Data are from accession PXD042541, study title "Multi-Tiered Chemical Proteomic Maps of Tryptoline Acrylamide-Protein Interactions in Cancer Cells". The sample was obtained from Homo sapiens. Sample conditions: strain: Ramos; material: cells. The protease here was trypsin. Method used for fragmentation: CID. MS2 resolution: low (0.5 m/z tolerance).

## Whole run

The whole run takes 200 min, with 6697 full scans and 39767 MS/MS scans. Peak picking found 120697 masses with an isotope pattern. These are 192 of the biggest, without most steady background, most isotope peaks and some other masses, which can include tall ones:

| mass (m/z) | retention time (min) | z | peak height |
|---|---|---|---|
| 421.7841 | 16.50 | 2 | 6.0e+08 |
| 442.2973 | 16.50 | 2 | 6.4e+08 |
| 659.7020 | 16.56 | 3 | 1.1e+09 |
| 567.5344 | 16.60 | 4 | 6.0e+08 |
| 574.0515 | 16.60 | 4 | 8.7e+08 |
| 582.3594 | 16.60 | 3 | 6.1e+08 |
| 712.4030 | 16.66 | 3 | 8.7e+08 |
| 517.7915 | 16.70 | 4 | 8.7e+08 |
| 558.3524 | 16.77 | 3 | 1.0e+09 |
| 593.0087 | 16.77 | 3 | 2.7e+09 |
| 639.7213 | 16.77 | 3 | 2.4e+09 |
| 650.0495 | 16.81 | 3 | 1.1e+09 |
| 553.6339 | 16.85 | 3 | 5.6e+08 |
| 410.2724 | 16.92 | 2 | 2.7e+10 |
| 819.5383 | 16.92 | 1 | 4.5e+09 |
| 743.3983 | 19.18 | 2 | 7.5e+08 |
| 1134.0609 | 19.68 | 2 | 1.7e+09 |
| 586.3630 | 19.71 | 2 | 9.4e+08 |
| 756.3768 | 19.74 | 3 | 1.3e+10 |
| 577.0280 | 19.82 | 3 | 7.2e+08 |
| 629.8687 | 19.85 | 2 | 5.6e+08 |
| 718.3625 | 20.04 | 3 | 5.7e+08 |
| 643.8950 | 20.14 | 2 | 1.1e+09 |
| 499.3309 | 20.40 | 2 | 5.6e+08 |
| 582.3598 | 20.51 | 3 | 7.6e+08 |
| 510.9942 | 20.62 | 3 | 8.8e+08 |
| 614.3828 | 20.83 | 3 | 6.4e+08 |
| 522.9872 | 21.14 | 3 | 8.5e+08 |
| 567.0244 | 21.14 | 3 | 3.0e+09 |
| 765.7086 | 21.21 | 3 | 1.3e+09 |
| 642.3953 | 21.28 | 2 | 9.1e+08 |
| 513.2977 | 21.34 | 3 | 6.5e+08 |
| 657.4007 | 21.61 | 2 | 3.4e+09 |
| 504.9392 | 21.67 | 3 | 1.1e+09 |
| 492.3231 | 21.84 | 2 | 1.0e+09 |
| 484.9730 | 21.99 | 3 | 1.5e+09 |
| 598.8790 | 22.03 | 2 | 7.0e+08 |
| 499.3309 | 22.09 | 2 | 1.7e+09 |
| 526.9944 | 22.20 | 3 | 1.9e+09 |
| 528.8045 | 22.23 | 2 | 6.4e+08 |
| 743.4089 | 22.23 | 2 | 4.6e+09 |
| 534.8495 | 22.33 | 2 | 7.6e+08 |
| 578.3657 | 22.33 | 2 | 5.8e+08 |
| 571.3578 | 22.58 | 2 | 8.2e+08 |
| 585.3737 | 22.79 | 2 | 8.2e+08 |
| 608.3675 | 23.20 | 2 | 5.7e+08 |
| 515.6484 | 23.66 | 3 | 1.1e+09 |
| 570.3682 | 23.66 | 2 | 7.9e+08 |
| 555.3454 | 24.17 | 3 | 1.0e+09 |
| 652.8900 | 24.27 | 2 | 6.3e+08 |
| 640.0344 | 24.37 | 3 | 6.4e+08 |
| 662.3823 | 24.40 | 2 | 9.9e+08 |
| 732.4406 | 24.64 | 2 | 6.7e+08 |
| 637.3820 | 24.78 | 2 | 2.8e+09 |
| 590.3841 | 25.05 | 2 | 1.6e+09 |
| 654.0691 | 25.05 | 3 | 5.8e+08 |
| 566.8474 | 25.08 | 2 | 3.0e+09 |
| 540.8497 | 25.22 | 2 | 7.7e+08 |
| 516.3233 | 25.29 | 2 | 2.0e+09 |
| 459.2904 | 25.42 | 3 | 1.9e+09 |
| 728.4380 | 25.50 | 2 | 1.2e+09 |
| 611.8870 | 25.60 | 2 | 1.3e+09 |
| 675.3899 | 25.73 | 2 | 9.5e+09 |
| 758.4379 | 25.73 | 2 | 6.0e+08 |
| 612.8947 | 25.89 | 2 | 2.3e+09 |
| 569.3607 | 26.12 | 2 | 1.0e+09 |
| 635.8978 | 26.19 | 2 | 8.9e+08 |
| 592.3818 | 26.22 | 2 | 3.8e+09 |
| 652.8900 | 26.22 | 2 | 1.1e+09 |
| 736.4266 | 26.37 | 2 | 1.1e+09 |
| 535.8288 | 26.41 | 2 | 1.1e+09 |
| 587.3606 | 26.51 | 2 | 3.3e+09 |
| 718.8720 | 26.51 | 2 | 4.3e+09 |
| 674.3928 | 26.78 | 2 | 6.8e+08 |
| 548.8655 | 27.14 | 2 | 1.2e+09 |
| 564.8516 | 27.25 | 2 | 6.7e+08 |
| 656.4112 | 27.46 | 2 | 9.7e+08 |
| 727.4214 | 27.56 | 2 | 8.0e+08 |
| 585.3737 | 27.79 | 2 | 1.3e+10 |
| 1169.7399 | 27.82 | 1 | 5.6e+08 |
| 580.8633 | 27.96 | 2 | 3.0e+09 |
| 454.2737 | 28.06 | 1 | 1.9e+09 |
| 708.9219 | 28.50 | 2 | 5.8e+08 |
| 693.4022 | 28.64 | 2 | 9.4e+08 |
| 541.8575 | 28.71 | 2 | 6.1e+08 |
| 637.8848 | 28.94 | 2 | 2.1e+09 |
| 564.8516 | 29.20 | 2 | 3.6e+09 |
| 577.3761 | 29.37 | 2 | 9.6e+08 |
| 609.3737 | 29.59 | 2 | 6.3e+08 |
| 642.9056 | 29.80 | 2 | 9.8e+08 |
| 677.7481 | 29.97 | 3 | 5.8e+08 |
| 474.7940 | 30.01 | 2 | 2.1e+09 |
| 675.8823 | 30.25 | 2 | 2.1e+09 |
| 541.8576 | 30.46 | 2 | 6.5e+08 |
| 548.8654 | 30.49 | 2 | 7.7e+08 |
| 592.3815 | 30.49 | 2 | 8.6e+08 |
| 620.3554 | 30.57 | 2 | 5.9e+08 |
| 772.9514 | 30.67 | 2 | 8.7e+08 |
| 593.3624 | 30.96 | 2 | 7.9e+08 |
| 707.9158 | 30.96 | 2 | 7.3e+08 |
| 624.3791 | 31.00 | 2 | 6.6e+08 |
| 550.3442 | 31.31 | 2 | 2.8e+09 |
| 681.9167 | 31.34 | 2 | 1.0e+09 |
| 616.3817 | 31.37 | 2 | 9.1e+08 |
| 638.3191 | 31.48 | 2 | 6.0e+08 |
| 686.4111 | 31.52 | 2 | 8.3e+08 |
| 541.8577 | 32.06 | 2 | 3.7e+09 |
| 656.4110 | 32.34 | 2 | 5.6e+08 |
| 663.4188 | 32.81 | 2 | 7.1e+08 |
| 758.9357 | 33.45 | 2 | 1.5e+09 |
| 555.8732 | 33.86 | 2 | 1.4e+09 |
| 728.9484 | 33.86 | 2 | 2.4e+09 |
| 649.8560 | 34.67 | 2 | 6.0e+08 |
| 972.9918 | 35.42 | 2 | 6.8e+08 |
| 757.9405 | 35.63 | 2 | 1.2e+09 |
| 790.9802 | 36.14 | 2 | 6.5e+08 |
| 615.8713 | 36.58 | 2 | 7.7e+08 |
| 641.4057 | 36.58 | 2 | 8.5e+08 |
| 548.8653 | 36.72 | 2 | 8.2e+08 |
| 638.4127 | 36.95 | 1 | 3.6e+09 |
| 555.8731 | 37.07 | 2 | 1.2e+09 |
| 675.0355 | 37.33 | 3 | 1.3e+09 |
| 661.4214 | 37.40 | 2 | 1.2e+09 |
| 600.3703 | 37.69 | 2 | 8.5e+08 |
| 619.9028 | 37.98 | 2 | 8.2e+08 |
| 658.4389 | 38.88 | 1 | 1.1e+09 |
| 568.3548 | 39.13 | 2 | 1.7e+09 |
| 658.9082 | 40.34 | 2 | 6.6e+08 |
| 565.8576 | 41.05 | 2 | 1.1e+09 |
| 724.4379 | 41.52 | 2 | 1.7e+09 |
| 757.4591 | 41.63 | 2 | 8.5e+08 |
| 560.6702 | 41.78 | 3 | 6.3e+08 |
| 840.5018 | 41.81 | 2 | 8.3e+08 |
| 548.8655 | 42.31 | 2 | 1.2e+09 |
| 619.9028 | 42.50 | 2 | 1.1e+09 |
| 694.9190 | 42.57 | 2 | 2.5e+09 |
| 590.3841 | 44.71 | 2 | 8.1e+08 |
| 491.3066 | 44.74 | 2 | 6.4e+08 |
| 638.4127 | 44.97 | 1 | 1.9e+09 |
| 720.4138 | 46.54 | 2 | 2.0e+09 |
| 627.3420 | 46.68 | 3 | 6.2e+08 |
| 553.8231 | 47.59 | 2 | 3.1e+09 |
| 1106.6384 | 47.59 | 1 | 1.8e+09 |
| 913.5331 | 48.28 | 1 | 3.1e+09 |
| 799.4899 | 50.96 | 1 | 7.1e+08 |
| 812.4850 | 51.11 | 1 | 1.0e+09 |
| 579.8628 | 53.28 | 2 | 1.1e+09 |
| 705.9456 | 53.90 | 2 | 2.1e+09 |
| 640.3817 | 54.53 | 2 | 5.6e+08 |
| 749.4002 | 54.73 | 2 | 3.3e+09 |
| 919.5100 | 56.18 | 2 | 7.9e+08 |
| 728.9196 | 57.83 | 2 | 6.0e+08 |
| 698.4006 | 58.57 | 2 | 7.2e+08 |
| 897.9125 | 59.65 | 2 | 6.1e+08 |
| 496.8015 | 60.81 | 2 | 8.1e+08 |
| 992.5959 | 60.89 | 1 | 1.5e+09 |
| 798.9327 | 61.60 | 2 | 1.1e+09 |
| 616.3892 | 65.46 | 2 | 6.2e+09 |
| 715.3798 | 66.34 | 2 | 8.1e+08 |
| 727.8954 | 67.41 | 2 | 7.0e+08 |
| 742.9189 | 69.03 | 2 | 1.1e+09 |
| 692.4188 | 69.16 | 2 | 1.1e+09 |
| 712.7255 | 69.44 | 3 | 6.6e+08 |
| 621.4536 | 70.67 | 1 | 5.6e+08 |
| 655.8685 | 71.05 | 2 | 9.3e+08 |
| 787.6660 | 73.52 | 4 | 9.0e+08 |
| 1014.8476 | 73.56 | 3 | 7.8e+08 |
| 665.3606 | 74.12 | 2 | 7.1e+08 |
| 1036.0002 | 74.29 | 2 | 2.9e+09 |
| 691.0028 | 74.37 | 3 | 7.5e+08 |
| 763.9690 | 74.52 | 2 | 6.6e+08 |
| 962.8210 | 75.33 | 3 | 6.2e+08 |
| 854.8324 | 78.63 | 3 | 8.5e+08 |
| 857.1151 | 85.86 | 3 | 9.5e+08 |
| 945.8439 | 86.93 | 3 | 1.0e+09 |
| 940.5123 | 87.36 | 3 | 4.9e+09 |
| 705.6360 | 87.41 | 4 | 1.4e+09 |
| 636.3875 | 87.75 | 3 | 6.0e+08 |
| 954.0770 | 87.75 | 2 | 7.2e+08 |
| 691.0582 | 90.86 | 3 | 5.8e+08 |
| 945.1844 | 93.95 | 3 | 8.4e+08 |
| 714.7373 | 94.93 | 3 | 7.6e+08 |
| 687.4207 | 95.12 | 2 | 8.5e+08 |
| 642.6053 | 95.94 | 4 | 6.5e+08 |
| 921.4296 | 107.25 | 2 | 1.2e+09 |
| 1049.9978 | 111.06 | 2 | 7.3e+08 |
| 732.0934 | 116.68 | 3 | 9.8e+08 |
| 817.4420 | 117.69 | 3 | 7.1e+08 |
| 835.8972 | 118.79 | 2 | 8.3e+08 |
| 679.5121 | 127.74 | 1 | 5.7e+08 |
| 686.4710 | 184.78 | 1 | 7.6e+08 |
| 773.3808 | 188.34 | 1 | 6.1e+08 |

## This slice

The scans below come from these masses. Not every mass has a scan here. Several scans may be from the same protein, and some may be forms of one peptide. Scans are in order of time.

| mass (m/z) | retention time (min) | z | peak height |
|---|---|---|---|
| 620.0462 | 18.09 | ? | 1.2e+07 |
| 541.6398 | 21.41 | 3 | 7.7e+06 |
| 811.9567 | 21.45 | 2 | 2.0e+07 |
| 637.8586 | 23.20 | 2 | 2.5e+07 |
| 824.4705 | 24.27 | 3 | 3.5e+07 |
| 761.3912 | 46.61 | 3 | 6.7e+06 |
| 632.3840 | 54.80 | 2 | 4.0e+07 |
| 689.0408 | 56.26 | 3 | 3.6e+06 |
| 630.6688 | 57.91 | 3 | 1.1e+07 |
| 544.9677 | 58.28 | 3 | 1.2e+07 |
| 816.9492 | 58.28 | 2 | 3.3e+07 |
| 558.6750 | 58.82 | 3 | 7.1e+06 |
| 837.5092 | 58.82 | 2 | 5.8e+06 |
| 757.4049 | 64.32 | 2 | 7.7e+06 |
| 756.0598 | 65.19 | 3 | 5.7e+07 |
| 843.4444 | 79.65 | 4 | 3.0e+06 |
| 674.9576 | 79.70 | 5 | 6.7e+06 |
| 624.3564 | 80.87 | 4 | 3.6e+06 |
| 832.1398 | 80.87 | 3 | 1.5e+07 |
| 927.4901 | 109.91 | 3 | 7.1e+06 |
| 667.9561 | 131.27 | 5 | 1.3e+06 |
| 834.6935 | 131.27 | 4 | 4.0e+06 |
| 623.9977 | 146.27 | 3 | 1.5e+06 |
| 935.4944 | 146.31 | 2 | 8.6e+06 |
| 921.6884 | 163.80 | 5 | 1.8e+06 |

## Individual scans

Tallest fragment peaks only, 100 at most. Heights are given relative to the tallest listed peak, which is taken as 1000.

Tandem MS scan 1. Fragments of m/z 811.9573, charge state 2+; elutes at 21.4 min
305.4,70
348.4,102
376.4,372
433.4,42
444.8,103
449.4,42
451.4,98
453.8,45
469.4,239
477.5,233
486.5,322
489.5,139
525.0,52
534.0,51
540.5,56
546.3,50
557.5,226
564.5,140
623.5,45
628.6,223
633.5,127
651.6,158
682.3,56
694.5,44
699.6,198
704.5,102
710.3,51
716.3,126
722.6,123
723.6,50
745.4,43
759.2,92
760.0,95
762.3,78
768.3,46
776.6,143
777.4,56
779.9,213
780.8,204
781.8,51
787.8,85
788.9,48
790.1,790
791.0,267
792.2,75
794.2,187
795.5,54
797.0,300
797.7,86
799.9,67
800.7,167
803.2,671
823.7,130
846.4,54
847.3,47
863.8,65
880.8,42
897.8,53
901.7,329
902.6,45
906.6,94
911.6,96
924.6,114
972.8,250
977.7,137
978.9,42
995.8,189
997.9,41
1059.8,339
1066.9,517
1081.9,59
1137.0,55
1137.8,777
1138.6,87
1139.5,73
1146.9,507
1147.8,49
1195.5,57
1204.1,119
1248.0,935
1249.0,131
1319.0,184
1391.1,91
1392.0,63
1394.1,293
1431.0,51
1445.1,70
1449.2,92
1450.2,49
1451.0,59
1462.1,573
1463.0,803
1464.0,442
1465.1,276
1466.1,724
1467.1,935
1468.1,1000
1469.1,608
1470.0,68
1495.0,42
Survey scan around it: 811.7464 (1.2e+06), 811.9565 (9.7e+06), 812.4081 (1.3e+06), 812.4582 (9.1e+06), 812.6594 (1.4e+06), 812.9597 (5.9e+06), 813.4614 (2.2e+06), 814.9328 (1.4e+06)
Assignments: y4+ 486.5, y5+ +A 557.5, y6+ +A 628.6, y7+ +A 699.6, y8+ +T 800.7, y9+ +T 901.7, y9++ 451.4, y10+ +A 972.8, y11+ +S 1059.8, y12+ +S 1146.9, y13+ +T 1248.0, b1+ +[TMTpro]-A 376.4, b2+ +T 477.5, b3+ +S 564.5, b4+ +S 651.6, b5+ +A 722.6, b6+ +T 823.7, b7+ +T 924.6, b8+ +A 995.8, b9+ +A 1066.9, b10+ +A 1137.8, b13+ +PTL 1449.2, y4-NH3+ 469.4, y5-NH3+ 540.5, b4-H2O+ 633.5, b5-H2O+ 704.5, b7-H2O+ 906.6, b8-H2O+ 977.7, b13-H2O+ 1431.0, a1+ 348.4, a2+ 449.4, a4+ 623.5, a5+ 694.5, a6+ 795.5, precursor-H2O++ 803.2, b5+ M+1 723.6, y9+ M+1 902.6, b8-H2O+ M+1 978.9, b10+ M+1 1138.6, y12+ M+1 1147.8, y13+ M+1 1249.0, b13+ M+1 1450.2
Likeliest peptide: [TMTpro]-ATSSATTAAAPTLR
Probability: 0.99
Source protein: Uncharacterized protein C19orf47 (C19orf47, Q8N9M1)

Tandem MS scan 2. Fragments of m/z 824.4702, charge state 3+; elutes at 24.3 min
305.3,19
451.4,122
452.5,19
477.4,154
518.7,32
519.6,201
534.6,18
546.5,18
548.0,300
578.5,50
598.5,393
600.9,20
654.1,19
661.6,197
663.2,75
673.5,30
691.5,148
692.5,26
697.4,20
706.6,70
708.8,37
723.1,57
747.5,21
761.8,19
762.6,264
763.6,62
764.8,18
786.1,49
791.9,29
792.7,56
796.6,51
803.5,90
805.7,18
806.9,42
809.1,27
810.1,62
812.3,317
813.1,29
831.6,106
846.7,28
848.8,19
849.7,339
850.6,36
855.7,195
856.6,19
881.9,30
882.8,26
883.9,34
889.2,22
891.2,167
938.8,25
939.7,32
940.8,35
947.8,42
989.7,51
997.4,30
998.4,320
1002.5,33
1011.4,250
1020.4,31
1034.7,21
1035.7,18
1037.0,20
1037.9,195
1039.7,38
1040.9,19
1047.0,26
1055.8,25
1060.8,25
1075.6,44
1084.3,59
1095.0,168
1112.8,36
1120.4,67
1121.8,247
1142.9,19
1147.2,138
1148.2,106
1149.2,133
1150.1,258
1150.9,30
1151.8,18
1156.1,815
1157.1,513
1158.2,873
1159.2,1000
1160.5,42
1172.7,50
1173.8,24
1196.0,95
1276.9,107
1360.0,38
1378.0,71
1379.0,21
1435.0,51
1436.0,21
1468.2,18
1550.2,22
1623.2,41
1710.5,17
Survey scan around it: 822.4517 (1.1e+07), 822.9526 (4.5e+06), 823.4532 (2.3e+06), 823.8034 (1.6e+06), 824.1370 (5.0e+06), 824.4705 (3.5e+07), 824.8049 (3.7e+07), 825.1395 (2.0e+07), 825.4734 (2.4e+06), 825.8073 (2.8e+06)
Assignments: y1+ +K[TMTpro] 451.4, y2+ +K[TMTpro] 883.9, y3+ +G 940.8, y4+ +P 1037.9, y4++ 519.6, y5+ +G 1095.0, y5++ 548.0, y6+ +T 1196.0, y6++ 598.5, y7++ +E 663.2, y8++ +S 706.6, y10+ +PN 1623.2, y10++ 812.3, y11++ +S 855.7, y12++ +A 891.2, y13++ +L 947.8, y14++ +T 998.4, y15++ +D 1055.8, b2+ +[TMTpro]-GD 477.4, b3+ +T 578.5, b4+ +L 691.5, b5+ +A 762.6, b6+ +S 849.7, b8+ +PN 1060.8, b10+ +SE 1276.9, b11+ +T 1378.0, b12+ +G 1435.0, b15++ +PGK[TMTpro] 1011.4, b4-H2O+ 673.5, b6-H2O+ 831.6, b14-H2O++ 786.1, y1+ M+1 452.5, b4+ M+1 692.5, b6+ M+1 850.6, b11+ M+1 1379.0, b12+ M+1 1436.0
Likeliest peptide: [TMTpro]-GDTLASPNSETGPGK[TMTpro]K[TMTpro]
Probability: 0.99
Source protein: Rho GTPase-activating protein 25 (ARHGAP25, P42331)

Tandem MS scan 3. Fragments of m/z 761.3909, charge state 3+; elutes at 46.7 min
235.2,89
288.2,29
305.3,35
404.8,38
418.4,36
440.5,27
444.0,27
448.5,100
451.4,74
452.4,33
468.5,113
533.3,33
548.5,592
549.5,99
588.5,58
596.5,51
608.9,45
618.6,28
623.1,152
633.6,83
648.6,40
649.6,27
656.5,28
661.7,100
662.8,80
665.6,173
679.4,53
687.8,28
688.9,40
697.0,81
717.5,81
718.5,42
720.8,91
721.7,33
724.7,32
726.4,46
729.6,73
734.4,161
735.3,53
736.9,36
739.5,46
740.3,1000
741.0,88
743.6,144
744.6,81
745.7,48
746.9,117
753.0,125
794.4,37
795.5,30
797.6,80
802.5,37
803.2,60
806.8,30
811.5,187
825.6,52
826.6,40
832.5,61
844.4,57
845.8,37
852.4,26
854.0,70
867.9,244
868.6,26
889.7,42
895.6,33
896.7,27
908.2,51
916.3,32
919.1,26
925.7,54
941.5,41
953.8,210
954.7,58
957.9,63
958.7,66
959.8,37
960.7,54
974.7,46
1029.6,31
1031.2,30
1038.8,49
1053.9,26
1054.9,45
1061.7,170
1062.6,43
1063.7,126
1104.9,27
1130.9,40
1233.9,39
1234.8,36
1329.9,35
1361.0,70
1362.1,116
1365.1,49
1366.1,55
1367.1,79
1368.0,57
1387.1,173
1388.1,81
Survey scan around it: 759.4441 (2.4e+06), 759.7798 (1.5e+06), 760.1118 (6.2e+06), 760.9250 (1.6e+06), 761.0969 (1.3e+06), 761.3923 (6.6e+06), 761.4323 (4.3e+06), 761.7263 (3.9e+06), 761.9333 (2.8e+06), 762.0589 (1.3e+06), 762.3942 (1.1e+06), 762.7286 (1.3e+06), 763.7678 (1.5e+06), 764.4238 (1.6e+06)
Assignments: y2+ +IR 288.2, y10++ 588.5, y12++ +PG 665.6, b1+ +[TMTpro]-Y 468.5, b8++ 623.1, b10++ +LQ 743.6, b13++ +M[Oxidation]GF 919.1, b10-H2O++ 734.4
Likeliest peptide: [TMTpro]-YVEEQPGHLQM[Oxidation]GFASIR
Probability: 0.99
Source protein: MICOS complex subunit MIC27 (APOOL, Q6UXV4)

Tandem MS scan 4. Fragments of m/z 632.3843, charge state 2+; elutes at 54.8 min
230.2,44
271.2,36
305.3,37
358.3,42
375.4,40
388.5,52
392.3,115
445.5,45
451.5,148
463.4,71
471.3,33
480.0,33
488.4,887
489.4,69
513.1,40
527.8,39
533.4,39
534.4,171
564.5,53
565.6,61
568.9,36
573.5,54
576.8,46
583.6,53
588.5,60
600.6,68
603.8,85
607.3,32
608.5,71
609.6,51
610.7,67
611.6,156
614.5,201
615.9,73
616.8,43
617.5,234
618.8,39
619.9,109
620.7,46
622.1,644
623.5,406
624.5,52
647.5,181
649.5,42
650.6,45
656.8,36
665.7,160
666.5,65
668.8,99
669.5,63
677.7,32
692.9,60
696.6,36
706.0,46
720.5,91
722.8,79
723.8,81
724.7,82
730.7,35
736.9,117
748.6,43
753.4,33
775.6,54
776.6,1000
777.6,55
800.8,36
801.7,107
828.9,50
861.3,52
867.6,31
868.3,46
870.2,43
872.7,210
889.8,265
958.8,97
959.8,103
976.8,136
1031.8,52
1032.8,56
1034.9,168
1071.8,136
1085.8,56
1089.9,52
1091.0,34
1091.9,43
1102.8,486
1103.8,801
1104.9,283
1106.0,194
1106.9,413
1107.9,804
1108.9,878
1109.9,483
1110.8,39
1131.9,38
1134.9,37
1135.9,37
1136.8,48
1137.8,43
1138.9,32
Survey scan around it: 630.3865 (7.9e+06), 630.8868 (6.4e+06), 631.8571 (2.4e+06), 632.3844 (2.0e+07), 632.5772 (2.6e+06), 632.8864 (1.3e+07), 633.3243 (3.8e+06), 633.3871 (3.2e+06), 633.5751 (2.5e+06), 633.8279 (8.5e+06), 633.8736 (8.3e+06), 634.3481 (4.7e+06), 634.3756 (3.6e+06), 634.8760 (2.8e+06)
Assignments: y3+ +SLR 375.4, y4+ +I 488.4, y5+ +E 617.5, y6+ +L 730.7, y7+ +A 801.7, y8+ +A 872.7, b1+ +[TMTpro]-S 392.3, b2+ +A 463.4, b3+ +A 534.4, b4+ +L 647.5, b5+ +E 776.6, b6+ +I 889.8, b7+ +S 976.8, b8+ +L 1089.9, b2-H2O+ 445.5, b8-H2O+ 1071.8, a5+ 748.6, precursor-H2O++ 623.5, y4+ M+1 489.4, b5+ M+1 777.6, b8+ M+1 1091.0
Likeliest peptide: [TMTpro]-SAALEISLR
Probability: 0.99
Source protein: Rho GTPase-activating protein 25 (ARHGAP25, P42331)

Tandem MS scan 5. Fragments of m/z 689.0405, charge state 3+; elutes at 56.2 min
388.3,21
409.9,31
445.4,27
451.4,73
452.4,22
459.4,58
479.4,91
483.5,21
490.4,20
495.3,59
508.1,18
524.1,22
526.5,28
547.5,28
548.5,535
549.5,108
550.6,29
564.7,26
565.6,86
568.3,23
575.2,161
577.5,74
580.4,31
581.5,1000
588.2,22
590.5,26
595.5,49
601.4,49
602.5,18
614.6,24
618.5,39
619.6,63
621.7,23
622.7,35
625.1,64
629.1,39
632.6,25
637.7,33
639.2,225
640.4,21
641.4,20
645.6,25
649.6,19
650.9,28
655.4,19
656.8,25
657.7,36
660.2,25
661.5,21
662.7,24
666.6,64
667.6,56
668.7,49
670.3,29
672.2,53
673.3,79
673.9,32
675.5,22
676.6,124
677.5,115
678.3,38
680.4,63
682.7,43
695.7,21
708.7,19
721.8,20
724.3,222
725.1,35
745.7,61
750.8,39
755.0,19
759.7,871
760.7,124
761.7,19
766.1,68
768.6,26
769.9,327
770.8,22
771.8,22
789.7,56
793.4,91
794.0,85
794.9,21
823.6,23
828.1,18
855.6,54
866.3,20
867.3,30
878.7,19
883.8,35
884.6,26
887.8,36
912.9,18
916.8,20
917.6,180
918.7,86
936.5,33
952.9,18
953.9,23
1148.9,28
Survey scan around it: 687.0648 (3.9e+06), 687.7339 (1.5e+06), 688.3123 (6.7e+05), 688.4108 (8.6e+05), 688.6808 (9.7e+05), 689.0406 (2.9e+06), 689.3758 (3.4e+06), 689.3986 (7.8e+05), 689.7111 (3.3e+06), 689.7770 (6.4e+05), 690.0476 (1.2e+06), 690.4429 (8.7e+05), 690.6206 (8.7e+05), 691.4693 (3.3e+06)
Assignments: y1+ +K[TMTpro] 451.4, y2+ +P 548.5, y3+ +A 619.6, y4+ +G 676.6, y5+ +L 789.7, y8+ +PDF 1148.9, y8++ 575.2, b5+ 917.6, b7++ +PD 565.6, b8++ +F 639.2, b11++ +LGA 759.7, a3+ 661.5, b10++ or y11-NH3++ 724.3, y1+ M+1 452.4, y2+ M+1 549.5, b5+ M+1 918.7
Likeliest peptide: [TMTpro]-C[Carbamidomethyl]HSEVPDFLGAPK[TMTpro]
Probability: 0.99
Source protein: ATP-dependent DNA helicase Q4 (RECQL4, O94761)

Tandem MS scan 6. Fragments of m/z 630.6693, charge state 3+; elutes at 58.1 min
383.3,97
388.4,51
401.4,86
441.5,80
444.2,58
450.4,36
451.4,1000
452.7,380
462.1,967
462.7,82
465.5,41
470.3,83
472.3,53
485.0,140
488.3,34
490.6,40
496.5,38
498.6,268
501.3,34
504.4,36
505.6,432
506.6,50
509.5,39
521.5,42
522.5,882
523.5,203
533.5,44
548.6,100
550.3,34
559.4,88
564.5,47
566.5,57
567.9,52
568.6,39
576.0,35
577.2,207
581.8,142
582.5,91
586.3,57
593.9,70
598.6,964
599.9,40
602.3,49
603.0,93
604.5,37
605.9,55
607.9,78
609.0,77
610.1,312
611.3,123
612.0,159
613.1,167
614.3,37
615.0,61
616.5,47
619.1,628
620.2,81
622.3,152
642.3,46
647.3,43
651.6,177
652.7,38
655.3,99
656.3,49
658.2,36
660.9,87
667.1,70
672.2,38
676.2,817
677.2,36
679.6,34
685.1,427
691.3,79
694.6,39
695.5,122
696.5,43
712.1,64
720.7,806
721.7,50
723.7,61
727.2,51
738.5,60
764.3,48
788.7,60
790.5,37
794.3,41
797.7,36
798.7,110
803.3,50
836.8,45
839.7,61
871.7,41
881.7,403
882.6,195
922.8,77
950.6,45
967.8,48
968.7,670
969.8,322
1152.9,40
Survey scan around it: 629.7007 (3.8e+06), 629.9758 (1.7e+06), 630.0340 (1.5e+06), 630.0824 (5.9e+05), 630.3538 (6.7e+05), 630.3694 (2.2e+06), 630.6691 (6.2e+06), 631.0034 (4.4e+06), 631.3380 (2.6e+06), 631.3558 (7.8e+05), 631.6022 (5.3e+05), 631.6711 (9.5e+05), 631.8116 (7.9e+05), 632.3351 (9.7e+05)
Assignments: y1+ +K[TMTpro] 451.4, y2+ +A 522.5, y3+ +E 651.6, y4+ +S 738.5, y6++ +PS 462.1, y7++ +S 505.6, y8++ +W 598.6, b3+ +[TMTpro]-NEF 695.5, b4+ +W 881.7, b4++ 441.5, b5+ +S 968.7, b5++ 485.0, b7++ +PS 577.2, b9++ +SE 685.1, b10++ +A 720.7, b9-H2O++ 676.2, y2+ M+1 523.5, y3+ M+1 652.7, b3+ M+1 696.5, b4+ M+1 882.6, b5+ M+1 969.8
Likeliest peptide: [TMTpro]-NEFWSPSSEAK[TMTpro]
Probability: 0.99
Source protein: Rho GTPase-activating protein 25 (ARHGAP25, P42331)

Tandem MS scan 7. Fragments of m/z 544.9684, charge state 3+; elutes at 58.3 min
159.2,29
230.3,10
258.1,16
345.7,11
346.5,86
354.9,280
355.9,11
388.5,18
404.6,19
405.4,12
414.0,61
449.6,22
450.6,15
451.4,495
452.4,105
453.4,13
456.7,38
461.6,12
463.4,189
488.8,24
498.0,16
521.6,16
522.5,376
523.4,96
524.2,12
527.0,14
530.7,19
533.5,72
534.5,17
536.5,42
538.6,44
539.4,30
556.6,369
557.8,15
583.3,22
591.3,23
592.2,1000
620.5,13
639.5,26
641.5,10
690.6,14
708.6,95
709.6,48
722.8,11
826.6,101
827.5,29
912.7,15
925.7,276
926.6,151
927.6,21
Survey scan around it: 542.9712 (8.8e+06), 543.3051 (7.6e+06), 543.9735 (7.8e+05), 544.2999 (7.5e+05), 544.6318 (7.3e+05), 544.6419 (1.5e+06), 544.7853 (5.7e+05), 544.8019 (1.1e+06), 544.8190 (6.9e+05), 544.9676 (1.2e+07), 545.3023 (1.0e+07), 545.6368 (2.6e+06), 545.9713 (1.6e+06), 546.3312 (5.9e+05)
Assignments: y1+ +K[TMTpro] 451.4, y2+ +A 522.5, y3+ +W 708.6, y3++ 354.9, b4+ 826.6, b4++ 414.0, b5+ +V 925.7, b5++ 463.4, b6++ +W 556.6, b7++ +A 592.2, immonium W 159.2, y1+ M+1 452.4, y2+ M+1 523.4, y3+ M+1 709.6, b4+ M+1 827.5, b5+ M+1 926.6
Likeliest peptide: [TMTpro]-ENYDVWAK[TMTpro]
Probability: 0.99
Source protein: Rho GTPase-activating protein 25 (ARHGAP25, P42331)

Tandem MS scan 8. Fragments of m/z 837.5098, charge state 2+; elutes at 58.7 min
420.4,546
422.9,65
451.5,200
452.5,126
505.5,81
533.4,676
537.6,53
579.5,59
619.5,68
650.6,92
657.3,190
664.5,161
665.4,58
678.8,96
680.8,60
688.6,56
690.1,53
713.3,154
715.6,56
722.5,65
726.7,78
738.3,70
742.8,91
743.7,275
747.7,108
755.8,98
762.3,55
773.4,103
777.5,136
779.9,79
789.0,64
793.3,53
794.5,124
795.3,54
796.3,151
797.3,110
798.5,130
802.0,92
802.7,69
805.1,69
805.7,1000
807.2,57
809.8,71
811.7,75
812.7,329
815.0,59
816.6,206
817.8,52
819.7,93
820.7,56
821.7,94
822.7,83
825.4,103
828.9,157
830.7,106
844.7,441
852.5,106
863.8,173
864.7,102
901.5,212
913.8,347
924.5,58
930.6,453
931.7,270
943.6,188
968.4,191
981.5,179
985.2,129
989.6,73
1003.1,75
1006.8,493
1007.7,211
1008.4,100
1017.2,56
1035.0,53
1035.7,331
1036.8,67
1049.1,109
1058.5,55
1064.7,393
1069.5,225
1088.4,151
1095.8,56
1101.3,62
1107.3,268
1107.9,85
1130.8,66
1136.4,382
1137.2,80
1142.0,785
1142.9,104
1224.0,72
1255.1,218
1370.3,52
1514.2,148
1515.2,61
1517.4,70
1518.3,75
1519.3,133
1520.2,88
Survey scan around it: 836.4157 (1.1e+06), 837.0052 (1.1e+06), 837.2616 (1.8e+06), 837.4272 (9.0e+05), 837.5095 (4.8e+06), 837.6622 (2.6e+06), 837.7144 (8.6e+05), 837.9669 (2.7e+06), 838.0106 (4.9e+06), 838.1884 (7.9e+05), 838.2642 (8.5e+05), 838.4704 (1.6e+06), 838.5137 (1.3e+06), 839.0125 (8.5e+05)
Assignments: y1+ +K[TMTpro] 451.5, y2+ +Q 579.5, y3+ +A 650.6, y4+ +P 747.7, y5+ +P 844.7, y6+ +S 931.7, y8+ +PL 1142.0, y9+ +I 1255.1, b1+ +[TMTpro]-D 420.4, b2+ +I 533.4, b4+ +PL 743.7, b5+ +S 830.7, b8+ +PPA 1095.8, b9+ +Q 1224.0, b5-H2O+ 812.7, b7-H2O+ 1006.8, a2+ 505.5, a4+ 715.6, a5+ 802.7, precursor-H2O++ 828.9, b7-H2O+ M+1 1007.7, y8+ M+1 1142.9
Likeliest peptide: [TMTpro]-DIPLSPPAQK[TMTpro]
Probability: 0.99
Source protein: Rho GTPase-activating protein 25 (ARHGAP25, P42331)

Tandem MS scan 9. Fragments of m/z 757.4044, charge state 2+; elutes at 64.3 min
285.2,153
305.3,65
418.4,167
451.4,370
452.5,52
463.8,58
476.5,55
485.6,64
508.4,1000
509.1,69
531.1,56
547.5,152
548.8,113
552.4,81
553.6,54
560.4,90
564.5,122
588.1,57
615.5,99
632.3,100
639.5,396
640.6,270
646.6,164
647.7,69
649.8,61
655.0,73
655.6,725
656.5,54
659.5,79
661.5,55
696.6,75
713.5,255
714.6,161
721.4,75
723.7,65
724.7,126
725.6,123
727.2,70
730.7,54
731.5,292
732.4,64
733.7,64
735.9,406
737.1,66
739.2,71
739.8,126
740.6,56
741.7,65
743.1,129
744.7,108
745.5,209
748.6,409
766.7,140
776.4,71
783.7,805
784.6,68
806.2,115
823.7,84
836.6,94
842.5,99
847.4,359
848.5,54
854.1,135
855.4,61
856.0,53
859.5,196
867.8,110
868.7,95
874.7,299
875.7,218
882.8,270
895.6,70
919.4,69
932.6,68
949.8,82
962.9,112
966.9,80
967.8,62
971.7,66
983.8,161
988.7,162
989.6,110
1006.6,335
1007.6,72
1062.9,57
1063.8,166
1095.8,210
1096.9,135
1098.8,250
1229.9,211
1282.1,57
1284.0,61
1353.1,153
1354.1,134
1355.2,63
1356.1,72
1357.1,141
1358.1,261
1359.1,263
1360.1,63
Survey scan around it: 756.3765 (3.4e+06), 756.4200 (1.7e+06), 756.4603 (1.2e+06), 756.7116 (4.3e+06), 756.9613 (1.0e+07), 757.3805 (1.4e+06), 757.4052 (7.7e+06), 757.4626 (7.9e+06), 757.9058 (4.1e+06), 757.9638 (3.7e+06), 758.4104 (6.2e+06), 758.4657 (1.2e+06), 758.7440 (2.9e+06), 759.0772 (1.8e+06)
Assignments: y1+ +K[TMTpro] 451.4, y2+ +G 508.4, y3+ +F 655.6, y4+ +Q 783.7, y5+ +V 882.8, y6+ +T 983.8, y7+ +D 1098.8, y8+ +M 1229.9, b3+ +NGI 285.2, b6+ +MDT 632.3, b7+ +V 731.5, b8+ +Q 859.5, b9+ +F 1006.6, b10+ +G 1063.8, y4-NH3+ 766.7, b7-H2O+ 713.5, b8-NH3+ 842.5, b9-H2O+ 988.7, y8++ or b6-NH3+ 615.5, precursor-H2O++ 748.6, y1+ M+1 452.5, y3+ M+1 656.5, b7+ M+1 732.4, y4+ M+1 784.6, b9+ M+1 1007.6
Likeliest peptide: NGIMDTVQFGK[TMTpro]
Probability: 0.99
Source protein: MICOS complex subunit MIC27 (APOOL, Q6UXV4)

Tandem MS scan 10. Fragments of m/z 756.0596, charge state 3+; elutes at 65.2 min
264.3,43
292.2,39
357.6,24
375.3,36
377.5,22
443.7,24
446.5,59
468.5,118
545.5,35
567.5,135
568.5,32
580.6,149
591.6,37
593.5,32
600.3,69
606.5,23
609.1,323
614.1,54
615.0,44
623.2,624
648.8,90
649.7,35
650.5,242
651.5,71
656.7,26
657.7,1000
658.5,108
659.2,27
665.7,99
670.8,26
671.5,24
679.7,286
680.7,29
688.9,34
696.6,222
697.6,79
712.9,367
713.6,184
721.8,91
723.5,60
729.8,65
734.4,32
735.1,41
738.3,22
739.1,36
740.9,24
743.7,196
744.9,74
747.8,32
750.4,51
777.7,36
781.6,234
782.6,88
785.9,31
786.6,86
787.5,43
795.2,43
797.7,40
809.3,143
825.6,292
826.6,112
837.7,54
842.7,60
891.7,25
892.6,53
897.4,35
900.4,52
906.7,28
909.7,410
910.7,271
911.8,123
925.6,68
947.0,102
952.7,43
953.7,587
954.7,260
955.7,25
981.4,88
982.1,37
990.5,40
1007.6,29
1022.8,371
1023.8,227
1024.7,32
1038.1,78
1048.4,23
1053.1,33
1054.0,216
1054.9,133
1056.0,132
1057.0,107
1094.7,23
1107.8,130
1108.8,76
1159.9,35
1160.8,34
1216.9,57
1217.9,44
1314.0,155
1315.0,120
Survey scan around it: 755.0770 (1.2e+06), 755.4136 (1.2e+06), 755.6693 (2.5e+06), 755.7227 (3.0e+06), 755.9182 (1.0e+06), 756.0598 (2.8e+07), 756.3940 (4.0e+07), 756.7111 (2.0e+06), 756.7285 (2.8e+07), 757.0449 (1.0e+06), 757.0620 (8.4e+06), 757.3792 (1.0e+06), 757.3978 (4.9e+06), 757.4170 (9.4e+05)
Relative to scan 3, the neutral mass is about 15.99 Da lighter. The peaks in common include scan 3's b1+, b8++ and b10++. Moved by the same mass, divided by the ion's charge: scan 3's y10++ to 580.6, y12++ to 657.7.
Assignments: y4+ 446.5, y5+ +F 593.5, y6+ +G 650.5, y7+ +M 781.6, y8+ +Q 909.7, y9+ +L 1022.8, y10+ +H 1159.9, y10++ 580.6, y11+ +G 1216.9, y11++ 609.1, y12++ +P 657.7, y13++ +Q 721.8, b1+ +[TMTpro]-Y 468.5, b2+ +V 567.5, b3+ +E 696.6, b4+ +E 825.6, b5+ +Q 953.7, b7+ +PG 1107.8, b8++ +H 623.2, b9++ +L 679.7, b10++ +Q 743.7, b11++ +M 809.3, b12++ +G 837.7, b2+ M+1 568.5, y6+ M+1 651.5, b3+ M+1 697.6, y7+ M+1 782.6, b4+ M+1 826.6, y8+ M+1 910.7, b5+ M+1 954.7, y9+ M+1 1023.8, b7+ M+1 1108.8, y11+ M+1 1217.9
Likeliest peptide: [TMTpro]-YVEEQPGHLQMGFASIR
Probability: 0.99
Source protein: MICOS complex subunit MIC27 (APOOL, Q6UXV4)

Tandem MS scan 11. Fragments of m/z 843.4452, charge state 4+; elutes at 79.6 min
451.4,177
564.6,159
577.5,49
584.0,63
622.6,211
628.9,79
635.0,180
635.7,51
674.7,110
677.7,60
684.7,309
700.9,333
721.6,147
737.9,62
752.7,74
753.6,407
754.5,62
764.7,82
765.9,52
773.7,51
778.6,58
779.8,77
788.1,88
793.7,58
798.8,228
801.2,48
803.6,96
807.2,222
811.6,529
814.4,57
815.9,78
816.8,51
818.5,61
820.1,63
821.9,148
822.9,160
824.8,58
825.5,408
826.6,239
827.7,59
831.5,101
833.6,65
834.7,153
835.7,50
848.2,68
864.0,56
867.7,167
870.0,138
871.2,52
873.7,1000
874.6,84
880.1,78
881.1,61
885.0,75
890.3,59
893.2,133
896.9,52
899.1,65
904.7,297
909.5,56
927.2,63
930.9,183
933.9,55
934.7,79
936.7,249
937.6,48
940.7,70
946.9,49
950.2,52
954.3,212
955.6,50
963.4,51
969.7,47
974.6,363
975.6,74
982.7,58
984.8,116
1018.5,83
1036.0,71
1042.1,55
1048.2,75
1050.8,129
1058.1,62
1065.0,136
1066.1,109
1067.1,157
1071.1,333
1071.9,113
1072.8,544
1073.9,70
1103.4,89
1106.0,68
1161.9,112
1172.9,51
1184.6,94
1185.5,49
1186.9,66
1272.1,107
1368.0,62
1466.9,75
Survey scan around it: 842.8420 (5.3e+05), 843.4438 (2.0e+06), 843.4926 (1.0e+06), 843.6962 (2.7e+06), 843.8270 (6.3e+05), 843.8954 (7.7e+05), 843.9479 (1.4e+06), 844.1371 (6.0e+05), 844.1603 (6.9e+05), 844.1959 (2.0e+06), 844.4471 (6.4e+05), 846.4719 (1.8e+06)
Assignments: y1+ +K[TMTpro] 451.4, y2+ +L 564.6, y3+ +L 677.7, y4+ +S 764.7, y6+ +VA 934.7, y8+ +HT 1172.9, y9+ +V 1272.1, y13++ 880.1, y15+++ +FD 674.7, y17++ +PS 1103.4, y18+++ +R 788.1, y21+++ +AGE 873.7, b4+ 753.6, b12++ 807.2, b16++ 1050.8, b16+++ 700.9, b21+++ 870.0, b23+++ +SL 936.7, b24+++ +L 974.6, y24+++ or b15-NH3++ 984.8, b4+ M+1 754.5
Likeliest peptide: [TMTpro]-DAFDAGERPSFDRDTDVHTVASLLK[TMTpro]
Probability: 0.99
Source protein: Rho GTPase-activating protein 25 (ARHGAP25, P42331)

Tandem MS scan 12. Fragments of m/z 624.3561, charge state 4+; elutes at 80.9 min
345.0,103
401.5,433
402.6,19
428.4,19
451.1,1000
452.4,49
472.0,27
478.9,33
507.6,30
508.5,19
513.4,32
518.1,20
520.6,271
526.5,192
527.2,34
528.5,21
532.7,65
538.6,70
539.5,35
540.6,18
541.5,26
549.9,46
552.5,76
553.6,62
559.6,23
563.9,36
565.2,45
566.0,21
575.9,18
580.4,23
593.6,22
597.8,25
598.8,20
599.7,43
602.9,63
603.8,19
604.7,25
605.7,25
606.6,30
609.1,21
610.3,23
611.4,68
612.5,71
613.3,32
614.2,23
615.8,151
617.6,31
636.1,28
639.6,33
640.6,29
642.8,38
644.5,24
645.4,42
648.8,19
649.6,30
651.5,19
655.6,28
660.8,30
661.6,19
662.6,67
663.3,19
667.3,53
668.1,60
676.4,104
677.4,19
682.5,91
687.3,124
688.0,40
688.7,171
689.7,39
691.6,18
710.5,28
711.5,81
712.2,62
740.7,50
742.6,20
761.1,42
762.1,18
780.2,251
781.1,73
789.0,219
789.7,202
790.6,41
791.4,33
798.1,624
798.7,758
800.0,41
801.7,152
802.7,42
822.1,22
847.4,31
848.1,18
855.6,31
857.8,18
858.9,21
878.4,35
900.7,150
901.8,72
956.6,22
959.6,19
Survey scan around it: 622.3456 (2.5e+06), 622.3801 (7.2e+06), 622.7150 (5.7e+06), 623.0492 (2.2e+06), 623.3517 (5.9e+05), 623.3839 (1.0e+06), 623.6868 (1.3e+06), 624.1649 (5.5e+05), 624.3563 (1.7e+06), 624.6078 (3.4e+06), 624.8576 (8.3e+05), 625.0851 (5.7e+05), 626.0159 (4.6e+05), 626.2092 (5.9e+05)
Assignments: y2+ +TK[TMTpro] 552.5, y3+ +S 639.6, y12++ 798.1, b4+ 617.6, b5+ +A 688.7, b5++ 345.0, b6+ +L 801.7, b6++ 401.5, b7+ +V 900.7, y12-H2O++ 789.0, b7++ or y1+ 451.1, b5+ M+1 689.7, b6+ M+1 802.7, b7+ M+1 901.8
Likeliest peptide: [TMTpro]-LGAAALVPEAQDSQVTSTK[TMTpro]
Probability: 0.99
Source protein: Uncharacterized protein C19orf47 (C19orf47, Q8N9M1)

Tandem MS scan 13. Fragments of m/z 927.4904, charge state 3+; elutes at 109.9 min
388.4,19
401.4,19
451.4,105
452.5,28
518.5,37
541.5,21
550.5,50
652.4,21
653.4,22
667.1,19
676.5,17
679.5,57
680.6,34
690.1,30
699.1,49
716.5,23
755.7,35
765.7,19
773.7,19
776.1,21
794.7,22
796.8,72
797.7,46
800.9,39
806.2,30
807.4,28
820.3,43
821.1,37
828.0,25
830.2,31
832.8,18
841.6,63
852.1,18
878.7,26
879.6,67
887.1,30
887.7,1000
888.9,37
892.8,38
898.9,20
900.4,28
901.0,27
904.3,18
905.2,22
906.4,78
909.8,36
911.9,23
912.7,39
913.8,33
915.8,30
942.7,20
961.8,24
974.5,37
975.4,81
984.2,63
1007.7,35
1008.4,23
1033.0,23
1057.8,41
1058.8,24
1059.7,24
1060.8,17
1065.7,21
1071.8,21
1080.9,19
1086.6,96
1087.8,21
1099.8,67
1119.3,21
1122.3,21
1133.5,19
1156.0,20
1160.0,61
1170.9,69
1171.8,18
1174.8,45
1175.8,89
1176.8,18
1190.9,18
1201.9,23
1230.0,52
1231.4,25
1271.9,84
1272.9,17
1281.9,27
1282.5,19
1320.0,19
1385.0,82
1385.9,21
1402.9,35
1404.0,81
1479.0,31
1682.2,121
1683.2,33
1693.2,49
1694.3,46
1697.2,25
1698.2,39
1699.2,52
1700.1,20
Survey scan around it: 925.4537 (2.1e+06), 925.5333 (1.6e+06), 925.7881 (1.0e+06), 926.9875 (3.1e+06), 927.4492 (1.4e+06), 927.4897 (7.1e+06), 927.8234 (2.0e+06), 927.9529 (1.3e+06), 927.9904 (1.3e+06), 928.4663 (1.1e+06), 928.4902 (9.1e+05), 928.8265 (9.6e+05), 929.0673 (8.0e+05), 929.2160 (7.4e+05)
Assignments: y6+ 716.5, y7+ +Y 879.6, y8+ +Q 1007.7, y9+ +Y 1170.9, y10+ +T 1271.9, y11+ +L 1385.0, y14+ +PSI 1682.2, y15++ +K[TMTpro] 1057.8, y16++ +G 1086.6, y17++ +M[Oxidation] 1160.0, b7+ 1099.8, b10++ +PSI 699.1, b11++ +L 755.7, b12++ +T 806.2, b13++ +Y 887.7, y9+ M+1 1171.8, y10+ M+1 1272.9, y11+ M+1 1385.9, y14+ M+1 1683.2
Likeliest peptide: YEGLM[Oxidation]GK[TMTpro]PSILTYQYAEDLIR
Probability: 0.99
Source protein: Haloacid dehalogenase-like hydrolase domain-containing 5 (HDHD5, Q9BXW7)

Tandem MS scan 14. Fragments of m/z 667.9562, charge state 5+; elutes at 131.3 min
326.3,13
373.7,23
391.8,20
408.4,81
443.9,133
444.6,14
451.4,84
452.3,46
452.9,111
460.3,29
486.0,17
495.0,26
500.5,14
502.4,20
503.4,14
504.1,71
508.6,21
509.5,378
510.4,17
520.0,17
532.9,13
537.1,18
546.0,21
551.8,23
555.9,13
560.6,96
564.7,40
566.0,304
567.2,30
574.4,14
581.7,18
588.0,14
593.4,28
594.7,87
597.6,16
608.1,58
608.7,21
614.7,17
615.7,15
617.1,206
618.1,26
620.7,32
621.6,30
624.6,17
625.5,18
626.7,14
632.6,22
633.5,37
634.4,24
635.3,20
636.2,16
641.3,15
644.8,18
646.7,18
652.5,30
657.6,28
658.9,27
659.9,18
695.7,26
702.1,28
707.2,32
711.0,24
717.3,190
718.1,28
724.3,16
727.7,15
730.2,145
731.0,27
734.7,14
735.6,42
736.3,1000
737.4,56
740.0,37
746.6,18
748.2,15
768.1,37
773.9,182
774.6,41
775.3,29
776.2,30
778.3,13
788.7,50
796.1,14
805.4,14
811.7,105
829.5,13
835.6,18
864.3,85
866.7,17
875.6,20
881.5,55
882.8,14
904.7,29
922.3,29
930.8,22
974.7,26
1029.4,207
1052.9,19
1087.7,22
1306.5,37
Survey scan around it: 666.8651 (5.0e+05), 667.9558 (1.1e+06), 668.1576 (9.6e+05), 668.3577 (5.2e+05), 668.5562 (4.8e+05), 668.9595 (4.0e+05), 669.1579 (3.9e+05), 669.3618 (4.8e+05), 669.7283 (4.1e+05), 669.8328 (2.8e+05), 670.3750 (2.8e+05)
Assignments: y1+ +K[TMTpro] 451.4, y7++ 560.6, y8++ +I 617.1, y16+++ 717.3, y17+++ +G 736.3, y18+++ +L 773.9, y19+++ +L 811.7, y21+++ +SA 864.3, b3+ +[TMTpro]-AQE 633.5, b6+ +LSA 904.7, b6++ 452.9, b7++ +L 509.5, b8++ +L 566.0, b9++ +G 594.7
Likeliest peptide: [TMTpro]-AQELSALLGC[Carbamidomethyl]EVDADQVILSHSPM[Oxidation]K[TMTpro]
Probability: 0.99
Source protein: Haloacid dehalogenase-like hydrolase domain-containing 5 (HDHD5, Q9BXW7)

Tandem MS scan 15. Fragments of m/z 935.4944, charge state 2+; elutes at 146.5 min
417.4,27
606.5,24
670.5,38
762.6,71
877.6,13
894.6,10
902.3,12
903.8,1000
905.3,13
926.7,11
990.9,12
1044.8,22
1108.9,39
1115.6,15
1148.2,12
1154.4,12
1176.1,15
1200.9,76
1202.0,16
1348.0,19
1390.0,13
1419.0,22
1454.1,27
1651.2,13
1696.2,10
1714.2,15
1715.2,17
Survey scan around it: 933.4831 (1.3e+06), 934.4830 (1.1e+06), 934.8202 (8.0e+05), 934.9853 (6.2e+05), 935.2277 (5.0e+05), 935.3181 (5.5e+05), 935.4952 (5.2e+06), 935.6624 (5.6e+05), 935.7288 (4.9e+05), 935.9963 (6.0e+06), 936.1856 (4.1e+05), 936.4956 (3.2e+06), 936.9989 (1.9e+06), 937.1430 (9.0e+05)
Assignments: y3+ +LER 417.4, y6+ +MVD 762.6, y10+ 1200.9, y12+ +AF 1419.0, b3+ +[TMTpro]-M[Oxidation]AF 670.5, b7+ 1108.9, b10+ +MVD 1454.1, b12+ +LE 1696.2, y10+ M+1 1202.0
Likeliest peptide: [TMTpro]-M[Oxidation]AFPLLDMVDLER
Probability: 0.99
Source protein: Haloacid dehalogenase-like hydrolase domain-containing 5 (HDHD5, Q9BXW7)

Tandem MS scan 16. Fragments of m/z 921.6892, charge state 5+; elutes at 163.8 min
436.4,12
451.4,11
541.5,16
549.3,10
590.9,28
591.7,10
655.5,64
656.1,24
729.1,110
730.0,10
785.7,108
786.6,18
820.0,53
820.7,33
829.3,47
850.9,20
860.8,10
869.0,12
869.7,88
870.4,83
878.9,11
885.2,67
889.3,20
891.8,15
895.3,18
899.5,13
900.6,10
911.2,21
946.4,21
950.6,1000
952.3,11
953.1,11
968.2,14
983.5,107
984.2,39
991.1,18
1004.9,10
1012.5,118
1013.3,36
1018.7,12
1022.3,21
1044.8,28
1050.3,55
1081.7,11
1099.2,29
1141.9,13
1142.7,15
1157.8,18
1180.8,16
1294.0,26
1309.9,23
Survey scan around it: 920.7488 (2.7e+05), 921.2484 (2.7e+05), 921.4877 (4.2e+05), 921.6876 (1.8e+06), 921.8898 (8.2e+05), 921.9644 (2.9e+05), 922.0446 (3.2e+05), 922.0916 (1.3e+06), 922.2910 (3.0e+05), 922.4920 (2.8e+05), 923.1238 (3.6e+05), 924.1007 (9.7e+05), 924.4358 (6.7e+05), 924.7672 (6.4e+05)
Assignments: none
Likeliest peptide: unknown

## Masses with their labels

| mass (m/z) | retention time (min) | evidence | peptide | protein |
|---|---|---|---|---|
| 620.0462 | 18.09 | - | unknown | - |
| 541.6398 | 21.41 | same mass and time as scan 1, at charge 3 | [TMTpro]-ATSSATTAAAPTLR | C19orf47 |
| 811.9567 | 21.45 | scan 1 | [TMTpro]-ATSSATTAAAPTLR | C19orf47 |
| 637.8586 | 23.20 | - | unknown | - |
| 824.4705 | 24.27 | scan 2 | [TMTpro]-GDTLASPNSETGPGK[TMTpro]K[TMTpro] | ARHGAP25 |
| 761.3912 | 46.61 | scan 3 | [TMTpro]-YVEEQPGHLQM[Oxidation]GFASIR | APOOL |
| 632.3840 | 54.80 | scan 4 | [TMTpro]-SAALEISLR | ARHGAP25 |
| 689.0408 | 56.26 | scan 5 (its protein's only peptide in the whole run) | [TMTpro]-C[Carbamidomethyl]HSEVPDFLGAPK[TMTpro] | RECQL4 (rests on one peptide) |
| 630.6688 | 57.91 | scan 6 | [TMTpro]-NEFWSPSSEAK[TMTpro] | ARHGAP25 |
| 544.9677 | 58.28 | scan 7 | [TMTpro]-ENYDVWAK[TMTpro] | ARHGAP25 |
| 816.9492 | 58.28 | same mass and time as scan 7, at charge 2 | [TMTpro]-ENYDVWAK[TMTpro] | ARHGAP25 |
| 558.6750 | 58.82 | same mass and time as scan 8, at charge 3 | [TMTpro]-DIPLSPPAQK[TMTpro] | ARHGAP25 |
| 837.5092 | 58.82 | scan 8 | [TMTpro]-DIPLSPPAQK[TMTpro] | ARHGAP25 |
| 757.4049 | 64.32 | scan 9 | NGIMDTVQFGK[TMTpro] | APOOL |
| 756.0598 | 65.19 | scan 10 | [TMTpro]-YVEEQPGHLQMGFASIR | APOOL |
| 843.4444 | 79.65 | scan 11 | [TMTpro]-DAFDAGERPSFDRDTDVHTVASLLK[TMTpro] | ARHGAP25 |
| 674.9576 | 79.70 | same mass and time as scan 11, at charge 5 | [TMTpro]-DAFDAGERPSFDRDTDVHTVASLLK[TMTpro] | ARHGAP25 |
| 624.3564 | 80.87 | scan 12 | [TMTpro]-LGAAALVPEAQDSQVTSTK[TMTpro] | C19orf47 |
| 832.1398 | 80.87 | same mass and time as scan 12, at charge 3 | [TMTpro]-LGAAALVPEAQDSQVTSTK[TMTpro] | C19orf47 |
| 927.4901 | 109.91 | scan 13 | YEGLM[Oxidation]GK[TMTpro]PSILTYQYAEDLIR | HDHD5 |
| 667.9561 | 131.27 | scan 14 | [TMTpro]-AQELSALLGC[Carbamidomethyl]EVDADQVILSHSPM[Oxidation]K[TMTpro] | HDHD5 |
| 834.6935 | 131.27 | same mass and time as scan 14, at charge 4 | [TMTpro]-AQELSALLGC[Carbamidomethyl]EVDADQVILSHSPM[Oxidation]K[TMTpro] | HDHD5 |
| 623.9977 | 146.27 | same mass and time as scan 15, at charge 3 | [TMTpro]-M[Oxidation]AFPLLDMVDLER | HDHD5 |
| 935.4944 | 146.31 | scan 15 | [TMTpro]-M[Oxidation]AFPLLDMVDLER | HDHD5 |
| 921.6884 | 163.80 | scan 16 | unknown | - |

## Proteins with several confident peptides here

- Scans 1 and 12: 2 peptides of Uncharacterized protein C19orf47 (C19orf47, Q8N9M1). These scans cover residues 317-330 and 356-374 of its 422 residues.
- Scans 2, 4, 6, 7, 8 and 11: 6 peptides of Rho GTPase-activating protein 25 (ARHGAP25, P42331). These scans cover residues 212-236, 358-367, 467-477, 528-543, 581-588 and 603-611 of its 645 residues.
- Scans 3, 9 and 10: 2 peptides of MICOS complex subunit MIC27 (APOOL, Q6UXV4). These scans cover residues 53-69 and 88-98 of its 268 residues.
- Scans 13, 14 and 15: 3 peptides of Haloacid dehalogenase-like hydrolase domain-containing 5 (HDHD5, Q9BXW7). These scans cover residues 100-124, 162-174 and 273-293 of its 423 residues.